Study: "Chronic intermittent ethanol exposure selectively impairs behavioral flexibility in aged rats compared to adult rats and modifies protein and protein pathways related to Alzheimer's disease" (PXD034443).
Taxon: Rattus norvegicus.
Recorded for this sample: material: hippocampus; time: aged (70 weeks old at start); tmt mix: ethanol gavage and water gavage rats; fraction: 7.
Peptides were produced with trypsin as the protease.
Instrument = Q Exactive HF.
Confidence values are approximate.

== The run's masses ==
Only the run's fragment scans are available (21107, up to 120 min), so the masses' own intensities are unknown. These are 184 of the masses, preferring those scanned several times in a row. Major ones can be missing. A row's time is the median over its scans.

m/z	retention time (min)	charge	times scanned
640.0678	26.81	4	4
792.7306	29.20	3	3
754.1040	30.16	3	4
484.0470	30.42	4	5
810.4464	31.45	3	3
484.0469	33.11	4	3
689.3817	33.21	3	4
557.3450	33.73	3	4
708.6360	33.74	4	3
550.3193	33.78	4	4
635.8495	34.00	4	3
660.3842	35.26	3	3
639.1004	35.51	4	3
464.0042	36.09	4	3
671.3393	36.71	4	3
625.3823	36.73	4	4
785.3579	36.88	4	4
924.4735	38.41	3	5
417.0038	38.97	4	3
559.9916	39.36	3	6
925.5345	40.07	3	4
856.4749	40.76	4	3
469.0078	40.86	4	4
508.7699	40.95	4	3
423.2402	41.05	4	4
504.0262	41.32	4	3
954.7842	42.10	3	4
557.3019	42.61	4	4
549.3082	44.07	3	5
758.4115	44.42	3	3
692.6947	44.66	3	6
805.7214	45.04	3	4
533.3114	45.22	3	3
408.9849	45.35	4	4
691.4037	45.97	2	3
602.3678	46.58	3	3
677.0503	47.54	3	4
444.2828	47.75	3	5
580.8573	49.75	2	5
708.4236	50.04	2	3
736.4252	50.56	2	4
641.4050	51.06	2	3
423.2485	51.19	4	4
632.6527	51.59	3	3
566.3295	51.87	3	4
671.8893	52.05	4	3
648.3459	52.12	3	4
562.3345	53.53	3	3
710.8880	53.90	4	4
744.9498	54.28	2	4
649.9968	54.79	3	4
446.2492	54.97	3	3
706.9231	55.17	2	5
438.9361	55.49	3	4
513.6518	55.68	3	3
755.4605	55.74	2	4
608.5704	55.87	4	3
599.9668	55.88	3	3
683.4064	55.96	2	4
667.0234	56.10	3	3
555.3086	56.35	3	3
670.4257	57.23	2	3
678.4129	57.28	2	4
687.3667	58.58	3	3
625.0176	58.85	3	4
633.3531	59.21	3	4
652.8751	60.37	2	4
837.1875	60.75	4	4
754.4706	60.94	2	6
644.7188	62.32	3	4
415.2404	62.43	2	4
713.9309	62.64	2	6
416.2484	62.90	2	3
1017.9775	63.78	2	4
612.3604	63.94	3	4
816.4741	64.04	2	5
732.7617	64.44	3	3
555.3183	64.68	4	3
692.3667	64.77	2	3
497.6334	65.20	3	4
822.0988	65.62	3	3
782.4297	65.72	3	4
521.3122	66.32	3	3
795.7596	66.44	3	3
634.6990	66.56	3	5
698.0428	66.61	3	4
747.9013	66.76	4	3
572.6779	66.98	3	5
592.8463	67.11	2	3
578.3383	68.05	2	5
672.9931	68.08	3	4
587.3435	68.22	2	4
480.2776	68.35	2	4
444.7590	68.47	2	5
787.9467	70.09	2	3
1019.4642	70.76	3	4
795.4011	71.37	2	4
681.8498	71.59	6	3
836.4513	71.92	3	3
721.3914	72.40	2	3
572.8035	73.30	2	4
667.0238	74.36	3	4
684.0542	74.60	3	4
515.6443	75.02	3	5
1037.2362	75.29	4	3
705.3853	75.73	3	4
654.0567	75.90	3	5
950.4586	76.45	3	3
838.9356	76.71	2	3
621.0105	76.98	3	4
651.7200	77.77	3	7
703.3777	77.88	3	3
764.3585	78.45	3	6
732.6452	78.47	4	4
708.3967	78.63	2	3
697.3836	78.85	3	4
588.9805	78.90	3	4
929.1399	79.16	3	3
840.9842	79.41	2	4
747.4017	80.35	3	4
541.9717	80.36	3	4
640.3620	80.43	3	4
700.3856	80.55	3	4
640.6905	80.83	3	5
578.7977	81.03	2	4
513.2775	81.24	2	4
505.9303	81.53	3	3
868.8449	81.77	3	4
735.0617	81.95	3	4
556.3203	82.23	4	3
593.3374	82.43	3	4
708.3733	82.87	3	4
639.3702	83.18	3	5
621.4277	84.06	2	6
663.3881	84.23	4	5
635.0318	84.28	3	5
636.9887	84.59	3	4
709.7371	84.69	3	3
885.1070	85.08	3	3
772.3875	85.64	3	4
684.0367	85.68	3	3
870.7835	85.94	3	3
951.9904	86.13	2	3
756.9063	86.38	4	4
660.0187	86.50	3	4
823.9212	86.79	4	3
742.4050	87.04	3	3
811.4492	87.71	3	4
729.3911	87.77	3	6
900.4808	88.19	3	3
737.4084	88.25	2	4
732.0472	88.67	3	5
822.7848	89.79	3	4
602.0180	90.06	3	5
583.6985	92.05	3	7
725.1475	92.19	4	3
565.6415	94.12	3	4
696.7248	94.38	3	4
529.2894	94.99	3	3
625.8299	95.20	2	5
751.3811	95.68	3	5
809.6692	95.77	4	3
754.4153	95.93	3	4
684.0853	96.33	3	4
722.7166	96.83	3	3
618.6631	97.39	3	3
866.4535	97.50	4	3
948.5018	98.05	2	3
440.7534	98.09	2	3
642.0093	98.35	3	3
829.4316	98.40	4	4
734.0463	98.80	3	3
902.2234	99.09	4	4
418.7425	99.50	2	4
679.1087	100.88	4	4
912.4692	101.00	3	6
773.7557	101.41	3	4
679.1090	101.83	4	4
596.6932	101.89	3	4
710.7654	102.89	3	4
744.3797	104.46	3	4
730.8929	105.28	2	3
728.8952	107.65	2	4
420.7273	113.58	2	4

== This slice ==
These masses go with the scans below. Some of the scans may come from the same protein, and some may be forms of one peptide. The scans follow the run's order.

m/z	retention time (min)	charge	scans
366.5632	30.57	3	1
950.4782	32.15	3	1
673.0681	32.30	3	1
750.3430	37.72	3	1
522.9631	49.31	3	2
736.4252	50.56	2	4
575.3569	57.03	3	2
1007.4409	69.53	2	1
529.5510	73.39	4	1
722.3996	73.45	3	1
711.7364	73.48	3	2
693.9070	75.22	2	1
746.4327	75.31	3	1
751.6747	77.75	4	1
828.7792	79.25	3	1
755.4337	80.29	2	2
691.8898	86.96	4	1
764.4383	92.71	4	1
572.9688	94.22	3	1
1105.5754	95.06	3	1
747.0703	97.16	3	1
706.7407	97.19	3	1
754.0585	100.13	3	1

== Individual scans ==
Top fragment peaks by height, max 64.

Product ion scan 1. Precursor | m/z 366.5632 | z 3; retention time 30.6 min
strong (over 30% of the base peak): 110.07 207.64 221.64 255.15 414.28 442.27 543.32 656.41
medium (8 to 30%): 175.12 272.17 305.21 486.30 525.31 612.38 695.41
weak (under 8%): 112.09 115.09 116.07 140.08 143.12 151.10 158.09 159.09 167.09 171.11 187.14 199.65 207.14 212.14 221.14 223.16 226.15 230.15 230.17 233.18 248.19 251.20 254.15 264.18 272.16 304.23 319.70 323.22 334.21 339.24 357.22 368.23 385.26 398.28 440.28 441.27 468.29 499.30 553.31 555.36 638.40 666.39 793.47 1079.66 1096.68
Top candidate: [+304.2071]-HLGTIPR 0.99
Source protein: Glial fibrillary acidic protein (Gfap, P47819)
Identified fragments: 175.12 -> y1, 272.17 -> y2, 385.26 -> y3, 486.30 -> y4, 543.32 -> y5, 656.41 -> y6, 442.27 -> b1, 221.64 -> b1^2+, 555.36 -> b2, 612.38 -> b3, 357.22 -> b4^2+, 158.09 -> y1-NH3, 255.15 -> y2-NH3, 368.23 -> y3-NH3, 468.29 -> y4-H2O, 525.31 -> y5-H2O, 638.40 -> y6-H2O, 319.70 -> y6-H2O^2+, 695.41 -> b4-H2O, 414.28 -> a1, 143.12 -> internal-LG-CO, 171.11 -> internal-LG, 254.15 -> internal-LGT-H2O, 272.16 -> internal-LGT, 110.07 -> immonium H, 112.09 -> immonium R-NH3, 305.21 -> intact tag

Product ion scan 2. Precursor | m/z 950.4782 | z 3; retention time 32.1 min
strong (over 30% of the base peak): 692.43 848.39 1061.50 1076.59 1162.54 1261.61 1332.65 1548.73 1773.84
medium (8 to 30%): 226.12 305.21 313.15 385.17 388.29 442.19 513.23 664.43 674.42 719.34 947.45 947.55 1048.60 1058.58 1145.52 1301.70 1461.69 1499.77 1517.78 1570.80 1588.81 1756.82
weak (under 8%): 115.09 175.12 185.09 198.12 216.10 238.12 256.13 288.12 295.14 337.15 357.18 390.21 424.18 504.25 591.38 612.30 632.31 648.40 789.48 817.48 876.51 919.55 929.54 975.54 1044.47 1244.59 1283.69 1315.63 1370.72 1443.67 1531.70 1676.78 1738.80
Top candidate: TGTK[+304.2071]PSAEPQSEAVTNVESQNTNR 0.98
Source protein: Leucine-rich repeat and fibronectin type-III domain-containing protein 5 (Lrfn5, D4A1J9)
Identified fragments: 175.12 -> y1, 390.21 -> y3, 504.25 -> y4, 632.31 -> y5, 719.34 -> y6, 848.39 -> y7, 947.45 -> y8, 1061.50 -> y9, 1162.54 -> y10, 1261.61 -> y11, 1332.65 -> y12, 1461.69 -> y13, 1548.73 -> y14, 1676.78 -> y15, 1773.84 -> y16, 692.43 -> b4, 789.48 -> b5, 876.51 -> b6, 947.55 -> b7, 1076.59 -> b8, 1301.70 -> b10, 1517.78 -> b12, 1588.81 -> b13, 1044.47 -> y9-NH3, 1145.52 -> y10-NH3, 1244.59 -> y11-NH3, 1315.63 -> y12-NH3, 1443.67 -> y13-H2O, 1531.70 -> y14-NH3, 1756.82 -> y16-NH3, 674.42 -> b4-H2O, 929.54 -> b7-H2O, 1058.58 -> b8-H2O, 1283.69 -> b10-H2O, 1370.72 -> b11-H2O, 1499.77 -> b12-H2O, 1570.80 -> b13-H2O, 664.43 -> a4, 919.55 -> a7, 1048.60 -> a8, 185.09 -> internal-PS, 198.12 -> internal-PQ-CO, 216.10 -> internal-QS, 226.12 -> internal-PQ, 238.12 -> internal-PSA-H2O, 256.13 -> internal-PSA, 288.12 -> internal-SAE, 295.14 -> internal-PQS-H2O, 313.15 -> internal-PQS, 385.17 -> internal-PSAE, 442.19 -> internal-EPQS, 513.23 -> internal-PQSEA, 591.38 -> internal-GTK[+304.2071], 612.30 -> internal-PQSEAV, 305.21 -> intact tag

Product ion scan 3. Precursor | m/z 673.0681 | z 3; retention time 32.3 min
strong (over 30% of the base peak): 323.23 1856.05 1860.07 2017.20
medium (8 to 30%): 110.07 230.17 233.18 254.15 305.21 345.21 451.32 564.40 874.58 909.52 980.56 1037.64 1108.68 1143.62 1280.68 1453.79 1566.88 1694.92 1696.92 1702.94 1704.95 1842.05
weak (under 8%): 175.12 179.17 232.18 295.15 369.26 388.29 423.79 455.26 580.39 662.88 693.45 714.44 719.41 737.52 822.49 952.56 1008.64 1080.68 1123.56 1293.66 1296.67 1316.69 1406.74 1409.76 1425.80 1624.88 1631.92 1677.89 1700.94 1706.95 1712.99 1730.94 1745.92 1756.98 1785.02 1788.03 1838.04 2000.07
Top candidate: [+304.2071]-K[+304.2071]HYASEEIK[+304.2071] 0.99
Source protein: Spectrin beta chain (Sptbn1, A6JQC5)
Identified fragments: 451.32 -> y1, 564.40 -> y2, 693.45 -> y3, 822.49 -> y4, 909.52 -> y5, 980.56 -> y6, 1143.62 -> y7, 1280.68 -> y8, 737.52 -> b1, 369.26 -> b1^2+, 874.58 -> b2, 1037.64 -> b3, 1108.68 -> b4, 662.88 -> b6^2+, 1453.79 -> b7, 1566.88 -> b8, 1080.68 -> a4, 1425.80 -> a7, 2017.20 -> p, 110.07 -> immonium H, 305.21 -> intact tag

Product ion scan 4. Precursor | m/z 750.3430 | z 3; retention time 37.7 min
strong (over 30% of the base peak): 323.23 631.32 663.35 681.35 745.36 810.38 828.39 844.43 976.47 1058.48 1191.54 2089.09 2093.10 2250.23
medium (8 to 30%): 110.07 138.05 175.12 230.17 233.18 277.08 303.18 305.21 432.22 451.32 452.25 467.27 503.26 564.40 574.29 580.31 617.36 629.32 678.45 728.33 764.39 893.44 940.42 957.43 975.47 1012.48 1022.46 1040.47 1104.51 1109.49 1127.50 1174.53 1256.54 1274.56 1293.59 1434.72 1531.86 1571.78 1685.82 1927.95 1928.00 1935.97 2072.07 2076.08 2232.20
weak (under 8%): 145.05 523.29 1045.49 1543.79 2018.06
Top candidate: [+304.2071]-M[+15.9949]AGTM[+15.9949]ETSEMVNGAAEQR 0.99
Source protein: Spectrin beta chain (Sptbn1, A6JQC5)
Identified fragments: 175.12 -> y1, 303.18 -> y2, 432.22 -> y3, 503.26 -> y4, 574.29 -> y5, 631.32 -> y6, 745.36 -> y7, 844.43 -> y8, 975.47 -> y9, 1104.51 -> y10, 1191.54 -> y11, 452.25 -> b1, 523.29 -> b2, 580.31 -> b3, 681.35 -> b4, 828.39 -> b5, 957.43 -> b6, 1058.48 -> b7, 1274.56 -> b9, 728.33 -> y7-NH3, 617.36 -> b4-CH4SO, 663.35 -> b4-H2O, 764.39 -> b5-CH4SO, 810.38 -> b5-H2O, 893.44 -> b6-CH4SO, 1040.47 -> b7-H2O, 1127.50 -> b8-H2O, 1256.54 -> b9-H2O, 277.08 -> internal-M[+15.9949]E, 305.21 -> intact tag

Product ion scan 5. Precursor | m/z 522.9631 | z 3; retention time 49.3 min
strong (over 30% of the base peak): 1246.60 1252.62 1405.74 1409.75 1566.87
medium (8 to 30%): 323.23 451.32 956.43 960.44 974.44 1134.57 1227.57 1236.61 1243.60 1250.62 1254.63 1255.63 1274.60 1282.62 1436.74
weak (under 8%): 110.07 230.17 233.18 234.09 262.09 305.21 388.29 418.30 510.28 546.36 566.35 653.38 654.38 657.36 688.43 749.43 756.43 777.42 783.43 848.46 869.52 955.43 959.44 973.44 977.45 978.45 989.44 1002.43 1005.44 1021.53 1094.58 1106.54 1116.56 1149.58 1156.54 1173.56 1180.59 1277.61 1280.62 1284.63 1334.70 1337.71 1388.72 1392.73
Top candidate: no reliable match

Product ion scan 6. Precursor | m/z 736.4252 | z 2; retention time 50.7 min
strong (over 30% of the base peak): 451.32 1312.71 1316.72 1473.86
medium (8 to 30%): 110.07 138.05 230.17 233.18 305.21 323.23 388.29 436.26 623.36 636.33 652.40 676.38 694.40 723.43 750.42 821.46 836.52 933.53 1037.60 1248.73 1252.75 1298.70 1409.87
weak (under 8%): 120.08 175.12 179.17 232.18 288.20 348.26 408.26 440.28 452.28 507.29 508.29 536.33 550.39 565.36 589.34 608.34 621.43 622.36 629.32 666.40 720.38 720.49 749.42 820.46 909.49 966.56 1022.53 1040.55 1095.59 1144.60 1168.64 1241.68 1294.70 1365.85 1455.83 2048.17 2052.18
Top candidate: [+304.2071]-MAELASNK[+304.2071] 0.99
Source protein: Spectrin beta chain (Sptbn1, A6JQC5)
Identified fragments: 451.32 -> y1, 565.36 -> y2, 652.40 -> y3, 723.43 -> y4, 836.52 -> y5, 436.26 -> b1, 507.29 -> b2, 636.33 -> b3, 749.42 -> b4, 820.46 -> b5, 408.26 -> a1, 608.34 -> a3, 305.21 -> intact tag

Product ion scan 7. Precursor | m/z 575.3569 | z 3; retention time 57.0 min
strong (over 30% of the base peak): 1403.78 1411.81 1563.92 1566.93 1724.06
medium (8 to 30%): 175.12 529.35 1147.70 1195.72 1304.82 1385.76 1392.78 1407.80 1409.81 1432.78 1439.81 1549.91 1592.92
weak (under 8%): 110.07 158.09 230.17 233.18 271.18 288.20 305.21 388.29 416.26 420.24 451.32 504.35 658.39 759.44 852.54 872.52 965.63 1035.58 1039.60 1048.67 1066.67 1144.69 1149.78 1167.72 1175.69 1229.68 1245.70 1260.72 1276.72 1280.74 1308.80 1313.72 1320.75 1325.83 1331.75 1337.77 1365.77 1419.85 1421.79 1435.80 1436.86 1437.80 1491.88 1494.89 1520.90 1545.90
Top candidate: [+304.2071]-DK[+304.2071]LTELQLR 0.99
Source protein: Tmed4 protein (Tmed4, B5DEM3)
Identified fragments: 175.12 -> y1, 288.20 -> y2, 416.26 -> y3, 529.35 -> y4, 658.39 -> y5, 759.44 -> y6, 872.52 -> y7, 1304.82 -> y8, 420.24 -> b1, 852.54 -> b2, 965.63 -> b3, 1066.67 -> b4, 1195.72 -> b5, 1308.80 -> b6, 1436.86 -> b7, 158.09 -> y1-NH3, 271.18 -> y2-NH3, 1048.67 -> b4-H2O, 1167.72 -> a5, 1724.06 -> p, 305.21 -> intact tag

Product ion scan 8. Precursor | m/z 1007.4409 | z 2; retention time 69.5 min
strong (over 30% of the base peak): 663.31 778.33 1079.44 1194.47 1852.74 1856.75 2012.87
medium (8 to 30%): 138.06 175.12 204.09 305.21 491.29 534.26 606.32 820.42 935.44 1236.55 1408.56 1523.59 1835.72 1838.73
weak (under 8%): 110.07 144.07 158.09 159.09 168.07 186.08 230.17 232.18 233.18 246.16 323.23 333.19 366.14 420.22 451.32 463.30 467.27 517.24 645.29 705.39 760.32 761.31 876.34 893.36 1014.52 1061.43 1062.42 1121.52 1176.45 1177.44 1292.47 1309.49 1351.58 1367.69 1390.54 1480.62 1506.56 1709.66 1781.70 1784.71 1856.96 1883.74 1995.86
Top candidate: [+304.2071]-WDVDDWDN[+0.9840]ENSSAR 0.99
Source protein: Spectrin beta chain (Sptbn1, A6JQC5)
Identified fragments: 175.12 -> y1, 246.16 -> y2, 333.19 -> y3, 420.22 -> y4, 534.26 -> y5, 663.31 -> y6, 778.33 -> y7, 893.36 -> y8, 1079.44 -> y9, 1194.47 -> y10, 1309.49 -> y11, 1408.56 -> y12, 1523.59 -> y13, 491.29 -> b1, 606.32 -> b2, 705.39 -> b3, 820.42 -> b4, 935.44 -> b5, 1121.52 -> b6, 1236.55 -> b7, 1351.58 -> b8, 1480.62 -> b9, 158.09 -> y1-NH3, 517.24 -> y5-NH3, 645.29 -> y6-H2O, 760.32 -> y7-H2O, 761.31 -> y7-NH3, 876.34 -> y8-NH3, 1061.43 -> y9-H2O, 1062.42 -> y9-NH3, 1176.45 -> y10-H2O, 1177.44 -> y10-NH3, 1292.47 -> y11-NH3, 1390.54 -> y12-H2O, 1506.56 -> y13-NH3, 463.30 -> a1, 159.09 -> immonium W, 305.21 -> intact tag

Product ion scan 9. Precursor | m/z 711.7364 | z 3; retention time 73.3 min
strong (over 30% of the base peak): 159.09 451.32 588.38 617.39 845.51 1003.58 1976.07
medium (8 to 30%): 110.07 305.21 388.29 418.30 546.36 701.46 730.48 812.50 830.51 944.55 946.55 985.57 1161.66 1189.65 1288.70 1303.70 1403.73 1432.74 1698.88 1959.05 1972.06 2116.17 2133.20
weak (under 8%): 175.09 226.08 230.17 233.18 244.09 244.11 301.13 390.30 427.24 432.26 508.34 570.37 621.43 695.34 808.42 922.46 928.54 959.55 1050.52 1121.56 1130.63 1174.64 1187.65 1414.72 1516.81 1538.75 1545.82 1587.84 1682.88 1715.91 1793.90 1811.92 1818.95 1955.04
Top candidate: [+304.2071]-LQALDTGWNELHK[+304.2071] 0.99
Source protein: Spectrin beta chain (Sptbn1, A6JQC5)
Identified fragments: 451.32 -> y1, 588.38 -> y2, 701.46 -> y3, 830.51 -> y4, 944.55 -> y5, 1130.63 -> y6, 1187.65 -> y7, 1288.70 -> y8, 1403.73 -> y9, 1516.81 -> y10, 1587.84 -> y11, 1715.91 -> y12, 418.30 -> b1, 546.36 -> b2, 617.39 -> b3, 730.48 -> b4, 845.51 -> b5, 946.55 -> b6, 1003.58 -> b7, 1189.65 -> b8, 1303.70 -> b9, 1432.74 -> b10, 1545.82 -> b11, 1682.88 -> b12, 570.37 -> y2-H2O, 812.50 -> y4-H2O, 1698.88 -> y12-NH3, 928.54 -> b6-H2O, 985.57 -> b7-H2O, 1414.72 -> b10-H2O, 390.30 -> a1, 1161.66 -> a8, 2133.20 -> p, 226.08 -> internal-NE-H2O, 244.09 -> internal-NE, 244.11 -> internal-GW, 301.13 -> internal-WN, 110.07 -> immonium H, 159.09 -> immonium W, 305.21 -> intact tag

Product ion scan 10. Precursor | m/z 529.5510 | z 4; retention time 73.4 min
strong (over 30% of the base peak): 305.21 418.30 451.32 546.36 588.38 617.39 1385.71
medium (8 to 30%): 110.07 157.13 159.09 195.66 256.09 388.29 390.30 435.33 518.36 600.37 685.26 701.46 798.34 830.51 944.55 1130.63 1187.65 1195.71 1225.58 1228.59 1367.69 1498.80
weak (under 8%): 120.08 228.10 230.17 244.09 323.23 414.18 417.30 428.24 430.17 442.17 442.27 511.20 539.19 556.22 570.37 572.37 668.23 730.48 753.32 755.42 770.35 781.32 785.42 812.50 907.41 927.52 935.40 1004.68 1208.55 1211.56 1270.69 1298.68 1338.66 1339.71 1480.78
Compared with scan 9, the neutral mass is about 18.01 Da lighter. The peaks in common include scan 9's b4, y1, y2, y3, y4, y5, y6 and y7. Shifted by that mass: that scan's y8 to 1270.69, y9 to 1385.71, y10 to 1498.80.
Top candidate: [+304.2071]-LQALDT[-18.0106]GWNELHK[+304.2071] 0.70 / [+304.2071]-LQALD[-18.0106]TGWNELHK[+304.2071] 0.20
Localization is not certain.
Source protein: Spectrin beta chain (Sptbn1, A6JQC5)
Identified fragments under the best match: 451.32 -> y1, 588.38 -> y2, 701.46 -> y3, 830.51 -> y4, 944.55 -> y5, 1130.63 -> y6, 1187.65 -> y7, 1270.69 -> y8, 1385.71 -> y9, 1498.80 -> y10, 785.42 -> y11^2+, 418.30 -> b1, 546.36 -> b2, 617.39 -> b3, 730.48 -> b4, 570.37 -> y2-H2O, 812.50 -> y4-H2O, 927.52 -> y5-NH3, 1480.78 -> y10-H2O, 600.37 -> b3-NH3, 390.30 -> a1, 518.36 -> a2, 244.09 -> internal-NE, 256.09 -> internal-DT[-18.0106]G, 430.17 -> internal-WNE, 442.17 -> internal-DT[-18.0106]GW, 110.07 -> immonium H, 159.09 -> immonium W, 305.21 -> intact tag

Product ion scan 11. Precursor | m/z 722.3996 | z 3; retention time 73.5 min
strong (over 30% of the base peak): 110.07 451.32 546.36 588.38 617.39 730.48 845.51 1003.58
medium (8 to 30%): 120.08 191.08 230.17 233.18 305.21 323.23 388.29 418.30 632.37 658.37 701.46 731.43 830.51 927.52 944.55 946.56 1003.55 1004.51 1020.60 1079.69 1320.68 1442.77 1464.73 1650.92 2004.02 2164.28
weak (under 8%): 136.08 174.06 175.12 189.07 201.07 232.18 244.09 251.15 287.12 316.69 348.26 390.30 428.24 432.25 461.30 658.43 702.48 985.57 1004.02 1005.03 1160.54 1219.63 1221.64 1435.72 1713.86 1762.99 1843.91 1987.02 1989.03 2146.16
Relative to scan 9, the neutral mass is about 31.99 Da heavier. Shared peaks include scan 9's b5, b6, b7, y1, y2, y3, y4 and y5. Shifted by that mass: scan 9's b8 to 1221.64, b10 to 1464.73, y7 to 1219.63, y8 to 1320.68, y9 to 1435.72.
Top candidate: [+304.2071]-LQALDTGW[+31.9898]NELHK[+304.2071] 0.90
Source protein: Spectrin beta chain (Sptbn1, A6JQC5)
Identified fragments: 451.32 -> y1, 588.38 -> y2, 701.46 -> y3, 830.51 -> y4, 944.55 -> y5, 1219.63 -> y7, 1320.68 -> y8, 1435.72 -> y9, 418.30 -> b1, 546.36 -> b2, 617.39 -> b3, 730.48 -> b4, 845.51 -> b5, 946.56 -> b6, 1003.58 -> b7, 1221.64 -> b8, 1464.73 -> b10, 927.52 -> y5-NH3, 985.57 -> b7-H2O, 390.30 -> a1, 244.09 -> internal-NE, 251.15 -> internal-LH, 110.07 -> immonium H, 305.21 -> intact tag

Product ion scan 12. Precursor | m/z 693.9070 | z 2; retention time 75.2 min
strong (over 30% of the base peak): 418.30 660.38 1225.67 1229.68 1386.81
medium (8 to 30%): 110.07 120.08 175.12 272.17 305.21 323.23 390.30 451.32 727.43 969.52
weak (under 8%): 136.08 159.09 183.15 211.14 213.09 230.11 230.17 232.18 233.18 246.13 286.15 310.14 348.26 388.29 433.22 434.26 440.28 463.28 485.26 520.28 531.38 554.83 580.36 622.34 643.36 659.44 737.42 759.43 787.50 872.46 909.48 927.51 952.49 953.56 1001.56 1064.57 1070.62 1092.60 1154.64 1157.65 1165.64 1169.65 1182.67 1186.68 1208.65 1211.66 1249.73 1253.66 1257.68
Top candidate: [+304.2071]-LPPDPLFQR 0.98
Source protein: Leucine-rich repeat and fibronectin type-III domain-containing protein 5 (Lrfn5, D4A1J9)
Identified fragments: 175.12 -> y1, 660.38 -> y5, 872.46 -> y7, 969.52 -> y8, 485.26 -> y8^2+, 418.30 -> b1, 727.43 -> b4, 286.15 -> y2-NH3, 433.22 -> y3-NH3, 643.36 -> y5-NH3, 952.49 -> y8-NH3, 390.30 -> a1, 1386.81 -> p, 310.14 -> internal-PPD, 520.28 -> internal-PPDPL, 120.08 -> immonium F, 305.21 -> intact tag

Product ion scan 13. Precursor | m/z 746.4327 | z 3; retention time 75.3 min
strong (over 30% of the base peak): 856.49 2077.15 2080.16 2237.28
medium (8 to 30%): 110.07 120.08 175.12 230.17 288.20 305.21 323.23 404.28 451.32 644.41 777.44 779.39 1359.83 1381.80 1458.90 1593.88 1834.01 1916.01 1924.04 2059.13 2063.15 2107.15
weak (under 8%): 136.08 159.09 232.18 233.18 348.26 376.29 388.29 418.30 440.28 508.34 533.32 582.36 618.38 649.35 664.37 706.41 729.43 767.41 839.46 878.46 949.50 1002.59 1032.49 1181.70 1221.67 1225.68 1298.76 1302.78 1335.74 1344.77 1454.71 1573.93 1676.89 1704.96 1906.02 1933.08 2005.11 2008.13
Top candidate: [+304.2071]-VEMDVAK[+304.2071]PDLTAALR 0.99
Source protein: Glial fibrillary acidic protein (Gfap, P47819)
Identified fragments: 175.12 -> y1, 288.20 -> y2, 644.41 -> y6, 856.49 -> y8, 1359.83 -> y10, 1458.90 -> y11, 1573.93 -> y12, 1704.96 -> y13, 1834.01 -> y14, 404.28 -> b1, 533.32 -> b2, 664.37 -> b3, 779.39 -> b4, 878.46 -> b5, 949.50 -> b6, 1381.80 -> b7, 1593.88 -> b9, 839.46 -> y8-NH3, 1933.08 -> b13-NH3, 376.29 -> a1, 2237.28 -> p, 305.21 -> intact tag

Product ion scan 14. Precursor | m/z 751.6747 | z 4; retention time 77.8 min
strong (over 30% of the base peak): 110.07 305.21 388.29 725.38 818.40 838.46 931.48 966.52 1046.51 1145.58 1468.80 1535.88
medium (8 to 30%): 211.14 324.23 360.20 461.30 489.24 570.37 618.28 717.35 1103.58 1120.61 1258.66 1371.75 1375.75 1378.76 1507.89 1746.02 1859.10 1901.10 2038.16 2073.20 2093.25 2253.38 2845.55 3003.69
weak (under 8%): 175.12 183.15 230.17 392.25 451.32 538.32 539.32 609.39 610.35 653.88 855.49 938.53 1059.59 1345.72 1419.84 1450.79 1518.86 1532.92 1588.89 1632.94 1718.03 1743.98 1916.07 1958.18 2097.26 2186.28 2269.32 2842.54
Top candidate: [+304.2071]-SFADLQHK[+304.2071]PLLVDLTVEEGQR 0.99
Source protein: non-specific serine/threonine protein kinase (Tnik, A0A0G2K490)
Identified fragments: 175.12 -> y1, 360.20 -> y3, 489.24 -> y4, 618.28 -> y5, 717.35 -> y6, 818.40 -> y7, 931.48 -> y8, 1046.51 -> y9, 1145.58 -> y10, 1258.66 -> y11, 1371.75 -> y12, 1468.80 -> y13, 1901.10 -> y14, 2038.16 -> y15, 392.25 -> b1, 539.32 -> b2, 610.35 -> b3, 725.38 -> b4, 838.46 -> b5, 966.52 -> b6, 1103.58 -> b7, 1535.88 -> b8, 1632.94 -> b9, 1746.02 -> b10, 1859.10 -> b11, 1958.18 -> b12, 2073.20 -> b13, 2186.28 -> b14, 1450.79 -> y13-H2O, 1518.86 -> b8-NH3, 2269.32 -> b15-H2O, 938.53 -> a6, 1507.89 -> a8, 1718.03 -> a10, 3003.69 -> p, 183.15 -> internal-PL-CO, 211.14 -> internal-PL, 324.23 -> internal-PLL, 538.32 -> internal-PLLVD, 570.37 -> internal-HK[+304.2071], 110.07 -> immonium H, 305.21 -> intact tag

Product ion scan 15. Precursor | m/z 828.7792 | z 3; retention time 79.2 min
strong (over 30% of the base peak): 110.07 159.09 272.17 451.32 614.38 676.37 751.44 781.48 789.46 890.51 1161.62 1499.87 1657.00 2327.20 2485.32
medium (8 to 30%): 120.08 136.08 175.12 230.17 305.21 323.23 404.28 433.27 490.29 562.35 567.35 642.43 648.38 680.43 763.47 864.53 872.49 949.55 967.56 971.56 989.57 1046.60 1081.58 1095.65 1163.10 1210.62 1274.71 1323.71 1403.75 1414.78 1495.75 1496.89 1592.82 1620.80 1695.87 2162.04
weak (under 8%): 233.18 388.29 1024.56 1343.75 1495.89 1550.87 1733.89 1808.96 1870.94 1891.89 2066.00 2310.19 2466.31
Top candidate: [+304.2071]-QGWITVGDLEGC[+57.0215]IHYK[+304.2071] 0.99
Source protein: non-specific serine/threonine protein kinase (Tnik, A0A0G2K490)
Identified fragments: 451.32 -> y1, 614.38 -> y2, 751.44 -> y3, 864.53 -> y4, 1024.56 -> y5, 1081.58 -> y6, 1210.62 -> y7, 1323.71 -> y8, 1495.75 -> y10, 1695.87 -> y12, 1808.96 -> y13, 433.27 -> b1, 490.29 -> b2, 676.37 -> b3, 789.46 -> b4, 890.51 -> b5, 989.57 -> b6, 1046.60 -> b7, 1161.62 -> b8, 1274.71 -> b9, 1403.75 -> b10, 1620.80 -> b12, 1733.89 -> b13, 1870.94 -> b14, 872.49 -> b5-H2O, 971.56 -> b6-H2O, 648.38 -> a3, 1592.82 -> a12, 110.07 -> immonium H, 136.08 -> immonium Y, 159.09 -> immonium W, 305.21 -> intact tag

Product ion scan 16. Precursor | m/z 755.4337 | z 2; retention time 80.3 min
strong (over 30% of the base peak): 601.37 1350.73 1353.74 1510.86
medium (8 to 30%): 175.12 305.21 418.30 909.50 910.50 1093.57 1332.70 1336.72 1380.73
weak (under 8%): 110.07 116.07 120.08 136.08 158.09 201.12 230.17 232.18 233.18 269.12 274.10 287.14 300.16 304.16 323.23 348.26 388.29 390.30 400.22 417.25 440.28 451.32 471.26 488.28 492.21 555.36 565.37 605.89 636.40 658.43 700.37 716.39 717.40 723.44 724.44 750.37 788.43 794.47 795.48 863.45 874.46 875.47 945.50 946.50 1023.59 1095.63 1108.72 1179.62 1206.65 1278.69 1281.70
Top candidate: [+304.2071]-LFASADIALER 0.99
Source protein: Gasdermin E (Gsdme, F1MAG0)
Identified fragments: 175.12 -> y1, 304.16 -> y2, 417.25 -> y3, 488.28 -> y4, 601.37 -> y5, 716.39 -> y6, 874.46 -> y8, 945.50 -> y9, 418.30 -> b1, 565.37 -> b2, 636.40 -> b3, 723.44 -> b4, 794.47 -> b5, 909.50 -> b6, 158.09 -> y1-NH3, 287.14 -> y2-NH3, 400.22 -> y3-NH3, 471.26 -> y4-NH3, 390.30 -> a1, 274.10 -> internal-SAD, 300.16 -> internal-ADI, 120.08 -> immonium F, 305.21 -> intact tag

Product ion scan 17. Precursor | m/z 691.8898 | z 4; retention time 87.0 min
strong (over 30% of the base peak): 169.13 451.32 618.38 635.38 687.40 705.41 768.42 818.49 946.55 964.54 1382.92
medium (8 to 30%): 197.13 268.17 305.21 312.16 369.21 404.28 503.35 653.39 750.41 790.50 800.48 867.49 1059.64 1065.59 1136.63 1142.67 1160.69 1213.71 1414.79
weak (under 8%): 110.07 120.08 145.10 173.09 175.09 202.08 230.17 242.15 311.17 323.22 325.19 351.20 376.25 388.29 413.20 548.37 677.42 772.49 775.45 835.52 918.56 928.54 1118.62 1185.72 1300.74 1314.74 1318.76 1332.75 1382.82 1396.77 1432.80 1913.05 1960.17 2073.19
Top candidate: [+304.2071]-VVDSLQLTASNPVATPVDW[+15.9949]K[+304.2071] 0.90
Source protein: Peroxiredoxin-6 (Prdx6, O35244)
Identified fragments: 451.32 -> y1, 653.39 -> y2, 768.42 -> y3, 867.49 -> y4, 964.54 -> y5, 1065.59 -> y6, 1136.63 -> y7, 1332.75 -> y9, 404.28 -> b1, 503.35 -> b2, 618.38 -> b3, 705.41 -> b4, 818.49 -> b5, 946.55 -> b6, 1059.64 -> b7, 1160.69 -> b8, 1318.76 -> b10, 1432.80 -> b11, 635.38 -> y2-H2O, 750.41 -> y3-H2O, 1118.62 -> y7-H2O, 1314.74 -> y9-H2O, 800.48 -> b5-H2O, 928.54 -> b6-H2O, 1142.67 -> b8-H2O, 1213.71 -> b9-H2O, 1300.74 -> b10-H2O, 1414.79 -> b11-H2O, 677.42 -> a4, 790.50 -> a5, 918.56 -> a6, 145.10 -> internal-TA-CO, 169.13 -> internal-PV-CO, 173.09 -> internal-TA, 197.13 -> internal-PV, 202.08 -> internal-SN, 242.15 -> internal-LQ, 268.17 -> internal-PVA, 311.17 -> internal-NPV, 312.16 -> internal-PVD, 369.21 -> internal-PVAT, 413.20 -> internal-TPVD, 305.21 -> intact tag

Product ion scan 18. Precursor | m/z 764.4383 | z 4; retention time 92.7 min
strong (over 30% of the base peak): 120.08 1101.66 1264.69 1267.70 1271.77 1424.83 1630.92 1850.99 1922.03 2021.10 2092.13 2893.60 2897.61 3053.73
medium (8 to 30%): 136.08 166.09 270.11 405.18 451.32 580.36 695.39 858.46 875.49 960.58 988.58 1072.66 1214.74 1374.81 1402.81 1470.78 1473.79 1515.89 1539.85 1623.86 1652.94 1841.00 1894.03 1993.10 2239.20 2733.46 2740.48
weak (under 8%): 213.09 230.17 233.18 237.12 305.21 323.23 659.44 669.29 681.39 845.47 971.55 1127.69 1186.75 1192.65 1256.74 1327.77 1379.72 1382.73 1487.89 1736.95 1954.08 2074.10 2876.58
Top candidate: [+304.2071]-DRDLAILLGMLDPAEK[+304.2071]DEK[+304.2071] 0.99
Source protein: Peroxiredoxin-6 (Prdx6, O35244)
Identified fragments: 451.32 -> y1, 580.36 -> y2, 695.39 -> y3, 1127.69 -> y4, 1256.74 -> y5, 1327.77 -> y6, 1424.83 -> y7, 1539.85 -> y8, 1652.94 -> y9, 1841.00 -> y11, 1954.08 -> y12, 875.49 -> b5, 988.58 -> b6, 1101.66 -> b7, 1214.74 -> b8, 1271.77 -> b9, 1402.81 -> b10, 1515.89 -> b11, 1630.92 -> b12, 858.46 -> b5-NH3, 971.55 -> b6-NH3, 960.58 -> a6, 1186.75 -> a8, 1374.81 -> a10, 1487.89 -> a11, 845.47 -> internal-PAEK[+304.2071]D, 305.21 -> intact tag

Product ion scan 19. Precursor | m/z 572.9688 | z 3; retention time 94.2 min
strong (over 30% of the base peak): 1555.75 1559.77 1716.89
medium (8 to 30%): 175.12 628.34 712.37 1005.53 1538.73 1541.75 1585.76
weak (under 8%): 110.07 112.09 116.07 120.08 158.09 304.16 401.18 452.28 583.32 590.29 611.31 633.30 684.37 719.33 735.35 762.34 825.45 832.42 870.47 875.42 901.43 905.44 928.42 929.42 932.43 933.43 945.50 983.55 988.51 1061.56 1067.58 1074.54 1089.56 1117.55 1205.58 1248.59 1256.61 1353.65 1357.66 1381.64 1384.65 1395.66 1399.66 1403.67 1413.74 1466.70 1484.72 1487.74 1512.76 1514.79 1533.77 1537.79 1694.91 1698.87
Top candidate: [+304.2071]-FMELLEPLNER, carrying a sodium ion in place of a proton (+21.982 Da) at an undetermined site 0.90
Source protein: Spectrin beta chain (Sptbn1, A6JQC5)
Identified fragments: 175.12 -> y1, 304.16 -> y2, 628.34 -> y5, 1005.53 -> y8, 452.28 -> b1, 583.32 -> b2, 712.37 -> b3, 825.45 -> b4, 1089.56 -> b6, 1413.74 -> b9, 158.09 -> y1-NH3, 401.18 -> y3-NH3, 611.31 -> y5-NH3, 762.34 -> y6-NH3, 875.42 -> y7-NH3, 988.51 -> y8-NH3, 1117.55 -> y9-NH3, 1248.59 -> y10-NH3, 684.37 -> a3, 1061.56 -> a6, 1716.89 -> p, 112.09 -> immonium R-NH3, 120.08 -> immonium F

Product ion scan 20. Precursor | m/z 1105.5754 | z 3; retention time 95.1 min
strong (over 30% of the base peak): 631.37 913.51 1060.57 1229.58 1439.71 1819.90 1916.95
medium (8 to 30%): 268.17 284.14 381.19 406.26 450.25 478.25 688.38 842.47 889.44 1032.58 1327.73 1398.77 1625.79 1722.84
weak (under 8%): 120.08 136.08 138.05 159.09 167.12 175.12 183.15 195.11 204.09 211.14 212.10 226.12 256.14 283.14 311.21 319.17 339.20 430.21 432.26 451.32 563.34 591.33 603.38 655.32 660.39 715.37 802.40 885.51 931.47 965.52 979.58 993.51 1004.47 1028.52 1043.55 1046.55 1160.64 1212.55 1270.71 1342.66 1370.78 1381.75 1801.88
Top candidate: [+304.2071]-TPQPNAFPLGAPPPWPIPQDSSGPELGSR 0.99
Source protein: Golgi reassembly-stacking protein 1 (Gorasp1, O35254)
Identified fragments: 175.12 -> y1, 319.17 -> y3, 432.26 -> y4, 715.37 -> y7, 802.40 -> y8, 889.44 -> y9, 1004.47 -> y10, 1229.58 -> y12, 1342.66 -> y13, 1439.71 -> y14, 1625.79 -> y15, 1722.84 -> y16, 1819.90 -> y17, 1916.95 -> y18, 406.26 -> b1, 631.37 -> b3, 842.47 -> b5, 913.51 -> b6, 1060.57 -> b7, 1270.71 -> b9, 1327.73 -> b10, 1398.77 -> b11, 1212.55 -> y12-NH3, 1801.88 -> y17-H2O, 1043.55 -> b7-NH3, 1381.75 -> b11-NH3, 603.38 -> a3, 885.51 -> a6, 1032.58 -> a7, 1370.78 -> a11, 167.12 -> internal-PP-CO, 183.15 -> internal-PL-CO, 195.11 -> internal-PP, 211.14 -> internal-PL, 212.10 -> internal-PN, 226.12 -> internal-PQ, 256.14 -> internal-PW-CO, 268.17 -> internal-PLG, 283.14 -> internal-PNA, 284.14 -> internal-PW, 339.20 -> internal-IPQ, 381.19 -> internal-PPW, 430.21 -> internal-PNAF, 478.25 -> internal-PPPW, 591.33 -> internal-PPWPI, 655.32 -> internal-PQPNAF, 688.38 -> internal-PPPWPI, 120.08 -> immonium F, 159.09 -> immonium W

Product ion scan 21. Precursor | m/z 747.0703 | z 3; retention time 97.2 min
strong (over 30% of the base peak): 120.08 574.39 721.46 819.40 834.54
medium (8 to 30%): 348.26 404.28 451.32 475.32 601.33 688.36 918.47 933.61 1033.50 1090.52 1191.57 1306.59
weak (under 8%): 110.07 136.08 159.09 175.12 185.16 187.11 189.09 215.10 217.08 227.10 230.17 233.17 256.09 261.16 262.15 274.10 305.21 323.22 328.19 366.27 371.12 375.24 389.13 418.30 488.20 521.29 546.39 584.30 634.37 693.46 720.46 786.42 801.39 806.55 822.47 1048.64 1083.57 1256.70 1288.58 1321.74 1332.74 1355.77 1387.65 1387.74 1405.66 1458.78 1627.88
Top candidate: [+304.2071]-VAVFLVDTGDVMSPELSR 0.99
Source protein: RING finger protein 112 (Rnf112, O70418)
Identified fragments: 175.12 -> y1, 262.15 -> y2, 375.24 -> y3, 601.33 -> y5, 688.36 -> y6, 819.40 -> y7, 918.47 -> y8, 1033.50 -> y9, 1090.52 -> y10, 1191.57 -> y11, 1306.59 -> y12, 1405.66 -> y13, 404.28 -> b1, 475.32 -> b2, 574.39 -> b3, 721.46 -> b4, 834.54 -> b5, 933.61 -> b6, 1048.64 -> b7, 1321.74 -> b10, 584.30 -> y5-NH3, 801.39 -> y7-H2O, 1288.58 -> y12-H2O, 1387.65 -> y13-H2O, 546.39 -> a3, 693.46 -> a4, 806.55 -> a5, 187.11 -> internal-VD-CO, 189.09 -> internal-DT-CO, 215.10 -> internal-VD, 217.08 -> internal-DT, 227.10 -> internal-PE, 233.17 -> internal-FL-CO, 256.09 -> internal-DTG-H2O, 261.16 -> internal-FL, 274.10 -> internal-DTG, 328.19 -> internal-LVD, 389.13 -> internal-DTGD, 120.08 -> immonium F, 305.21 -> intact tag

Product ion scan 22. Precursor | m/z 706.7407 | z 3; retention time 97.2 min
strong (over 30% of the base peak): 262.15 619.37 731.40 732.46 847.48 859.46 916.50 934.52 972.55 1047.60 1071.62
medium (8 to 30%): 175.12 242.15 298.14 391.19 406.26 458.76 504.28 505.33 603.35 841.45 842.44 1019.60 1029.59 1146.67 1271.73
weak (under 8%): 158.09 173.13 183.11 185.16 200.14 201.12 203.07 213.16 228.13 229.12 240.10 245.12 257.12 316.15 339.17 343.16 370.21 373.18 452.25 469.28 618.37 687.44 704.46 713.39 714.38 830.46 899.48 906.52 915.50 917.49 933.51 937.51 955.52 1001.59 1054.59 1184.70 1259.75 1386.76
Top candidate: [+304.2071]-TVNLDSLVLQQVLESR 0.99
Source protein: Gasdermin E (Gsdme, F1MAG0)
Identified fragments: 175.12 -> y1, 262.15 -> y2, 391.19 -> y3, 504.28 -> y4, 603.35 -> y5, 731.40 -> y6, 859.46 -> y7, 972.55 -> y8, 1071.62 -> y9, 1184.70 -> y10, 1271.73 -> y11, 1386.76 -> y12, 406.26 -> b1, 505.33 -> b2, 619.37 -> b3, 732.46 -> b4, 847.48 -> b5, 934.52 -> b6, 1047.60 -> b7, 1146.67 -> b8, 1259.75 -> b9, 158.09 -> y1-NH3, 245.12 -> y2-NH3, 373.18 -> y3-H2O, 713.39 -> y6-H2O, 714.38 -> y6-NH3, 841.45 -> y7-H2O, 842.44 -> y7-NH3, 955.52 -> y8-NH3, 1054.59 -> y9-NH3, 830.46 -> b5-NH3, 916.50 -> b6-H2O, 917.49 -> b6-NH3, 1029.59 -> b7-H2O, 704.46 -> a4, 906.52 -> a6, 1019.60 -> a7, 173.13 -> internal-SL-CO, 183.11 -> internal-SL-H2O, 185.16 -> internal-LV-CO, 200.14 -> internal-NL-CO, 201.12 -> internal-SL, 203.07 -> internal-DS, 213.16 -> internal-LV, 228.13 -> internal-NL, 229.12 -> internal-LD, 242.15 -> internal-LQ, 257.12 -> internal-QQ, 298.14 -> internal-LDS-H2O, 316.15 -> internal-LDS, 343.16 -> internal-NLD, 370.21 -> internal-LQQ, 469.28 -> internal-VLQQ

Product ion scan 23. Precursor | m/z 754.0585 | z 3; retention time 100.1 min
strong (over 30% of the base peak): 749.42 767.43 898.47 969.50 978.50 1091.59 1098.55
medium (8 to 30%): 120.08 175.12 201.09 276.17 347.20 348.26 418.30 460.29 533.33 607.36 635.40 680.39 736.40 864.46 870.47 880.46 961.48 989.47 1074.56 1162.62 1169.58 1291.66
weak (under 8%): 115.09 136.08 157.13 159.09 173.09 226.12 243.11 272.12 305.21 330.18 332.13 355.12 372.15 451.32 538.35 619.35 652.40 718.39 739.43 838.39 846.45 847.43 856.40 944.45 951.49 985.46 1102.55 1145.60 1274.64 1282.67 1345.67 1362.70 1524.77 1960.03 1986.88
Top candidate: [+304.2071]-LDFSMAEALNQEFLATR 0.99
Source protein: Peripherin (Prph, P21807)
Identified fragments: 175.12 -> y1, 276.17 -> y2, 347.20 -> y3, 460.29 -> y4, 607.36 -> y5, 736.40 -> y6, 864.46 -> y7, 978.50 -> y8, 1091.59 -> y9, 1162.62 -> y10, 1291.66 -> y11, 1362.70 -> y12, 418.30 -> b1, 533.33 -> b2, 680.39 -> b3, 767.43 -> b4, 898.47 -> b5, 969.50 -> b6, 1098.55 -> b7, 1169.58 -> b8, 1282.67 -> b9, 1524.77 -> b11, 330.18 -> y3-NH3, 718.39 -> y6-H2O, 846.45 -> y7-H2O, 847.43 -> y7-NH3, 961.48 -> y8-NH3, 1074.56 -> y9-NH3, 1145.60 -> y10-NH3, 1274.64 -> y11-NH3, 1345.67 -> y12-NH3, 749.42 -> b4-H2O, 880.46 -> b5-H2O, 951.49 -> b6-H2O, 652.40 -> a3, 739.43 -> a4, 870.47 -> a5, 173.09 -> internal-AT, 201.09 -> internal-AE, 243.11 -> internal-NQ, 272.12 -> internal-AEA, 332.13 -> internal-MAE, 372.15 -> internal-NQE, 120.08 -> immonium F, 305.21 -> intact tag

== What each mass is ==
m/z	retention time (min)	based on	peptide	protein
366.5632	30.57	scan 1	[+304.2071]-HLGTIPR	Gfap
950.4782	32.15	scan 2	TGTK[+304.2071]PSAEPQSEAVTNVESQNTNR	Lrfn5
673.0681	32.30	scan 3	[+304.2071]-K[+304.2071]HYASEEIK[+304.2071]	Sptbn1
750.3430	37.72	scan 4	[+304.2071]-M[+15.9949]AGTM[+15.9949]ETSEMVNGAAEQR	Sptbn1
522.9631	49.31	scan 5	unknown	-
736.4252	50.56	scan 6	[+304.2071]-MAELASNK[+304.2071]	Sptbn1
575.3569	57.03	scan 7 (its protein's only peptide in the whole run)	[+304.2071]-DK[+304.2071]LTELQLR	Tmed4 (rests on one peptide)
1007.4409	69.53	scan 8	[+304.2071]-WDVDDWDN[+0.9840]ENSSAR	Sptbn1
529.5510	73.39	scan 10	[+304.2071]-LQALDT[-18.0106]GWNELHK[+304.2071] (site uncertain)	Sptbn1
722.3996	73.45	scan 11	[+304.2071]-LQALDTGW[+31.9898]NELHK[+304.2071]	Sptbn1
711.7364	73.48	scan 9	[+304.2071]-LQALDTGWNELHK[+304.2071]	Sptbn1
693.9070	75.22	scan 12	[+304.2071]-LPPDPLFQR	Lrfn5
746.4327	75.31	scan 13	[+304.2071]-VEMDVAK[+304.2071]PDLTAALR	Gfap
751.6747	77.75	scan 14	[+304.2071]-SFADLQHK[+304.2071]PLLVDLTVEEGQR	Tnik
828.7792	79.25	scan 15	[+304.2071]-QGWITVGDLEGC[+57.0215]IHYK[+304.2071]	Tnik
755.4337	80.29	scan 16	[+304.2071]-LFASADIALER	Gsdme
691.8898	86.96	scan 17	[+304.2071]-VVDSLQLTASNPVATPVDW[+15.9949]K[+304.2071]	Prdx6
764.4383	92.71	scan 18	[+304.2071]-DRDLAILLGMLDPAEK[+304.2071]DEK[+304.2071]	Prdx6
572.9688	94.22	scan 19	[+304.2071]-FMELLEPLNER with a sodium ion in place of a proton (+21.982 Da); the site is not settled	Sptbn1
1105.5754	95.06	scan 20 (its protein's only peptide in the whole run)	[+304.2071]-TPQPNAFPLGAPPPWPIPQDSSGPELGSR	Gorasp1 (rests on one peptide)
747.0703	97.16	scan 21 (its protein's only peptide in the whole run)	[+304.2071]-VAVFLVDTGDVMSPELSR	Rnf112 (rests on one peptide)
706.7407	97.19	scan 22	[+304.2071]-TVNLDSLVLQQVLESR	Gsdme
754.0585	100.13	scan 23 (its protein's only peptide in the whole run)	[+304.2071]-LDFSMAEALNQEFLATR	Prph (rests on one peptide)

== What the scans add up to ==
- Scans 1 and 13: 2 peptides of Glial fibrillary acidic protein (Gfap, P47819). These scans cover residues 28-34 and 220-234 of its 430 residues.
- Scans 2 and 12: 2 peptides of Leucine-rich repeat and fibronectin type-III domain-containing protein 5 (Lrfn5, D4A1J9). These scans cover residues 210-218 and 647-670 of its 719 residues.
- Scans 3, 4, 6, 8, 9, 10, 11 and 19: 6 peptides of Spectrin beta chain (Sptbn1, A6JQC5). These scans cover residues 25-38, 1144-1156, 1320-1327, 1467-1477, 1981-1989 and 2140-2157 of its 2363 residues.
- Scans 14 and 15: 2 peptides of non-specific serine/threonine protein kinase (Tnik, A0A0G2K490). These scans cover residues 1133-1148 and 1184-1204 of its 1360 residues.
- Scans 16 and 22: 2 peptides of Gasdermin E (Gsdme, F1MAG0). These scans cover residues 136-151 and 454-464 of its 513 residues.
- Scans 17 and 18: 2 peptides of Peroxiredoxin-6 (Prdx6, O35244). These scans cover residues 107-125 and 163-182 of its 224 residues.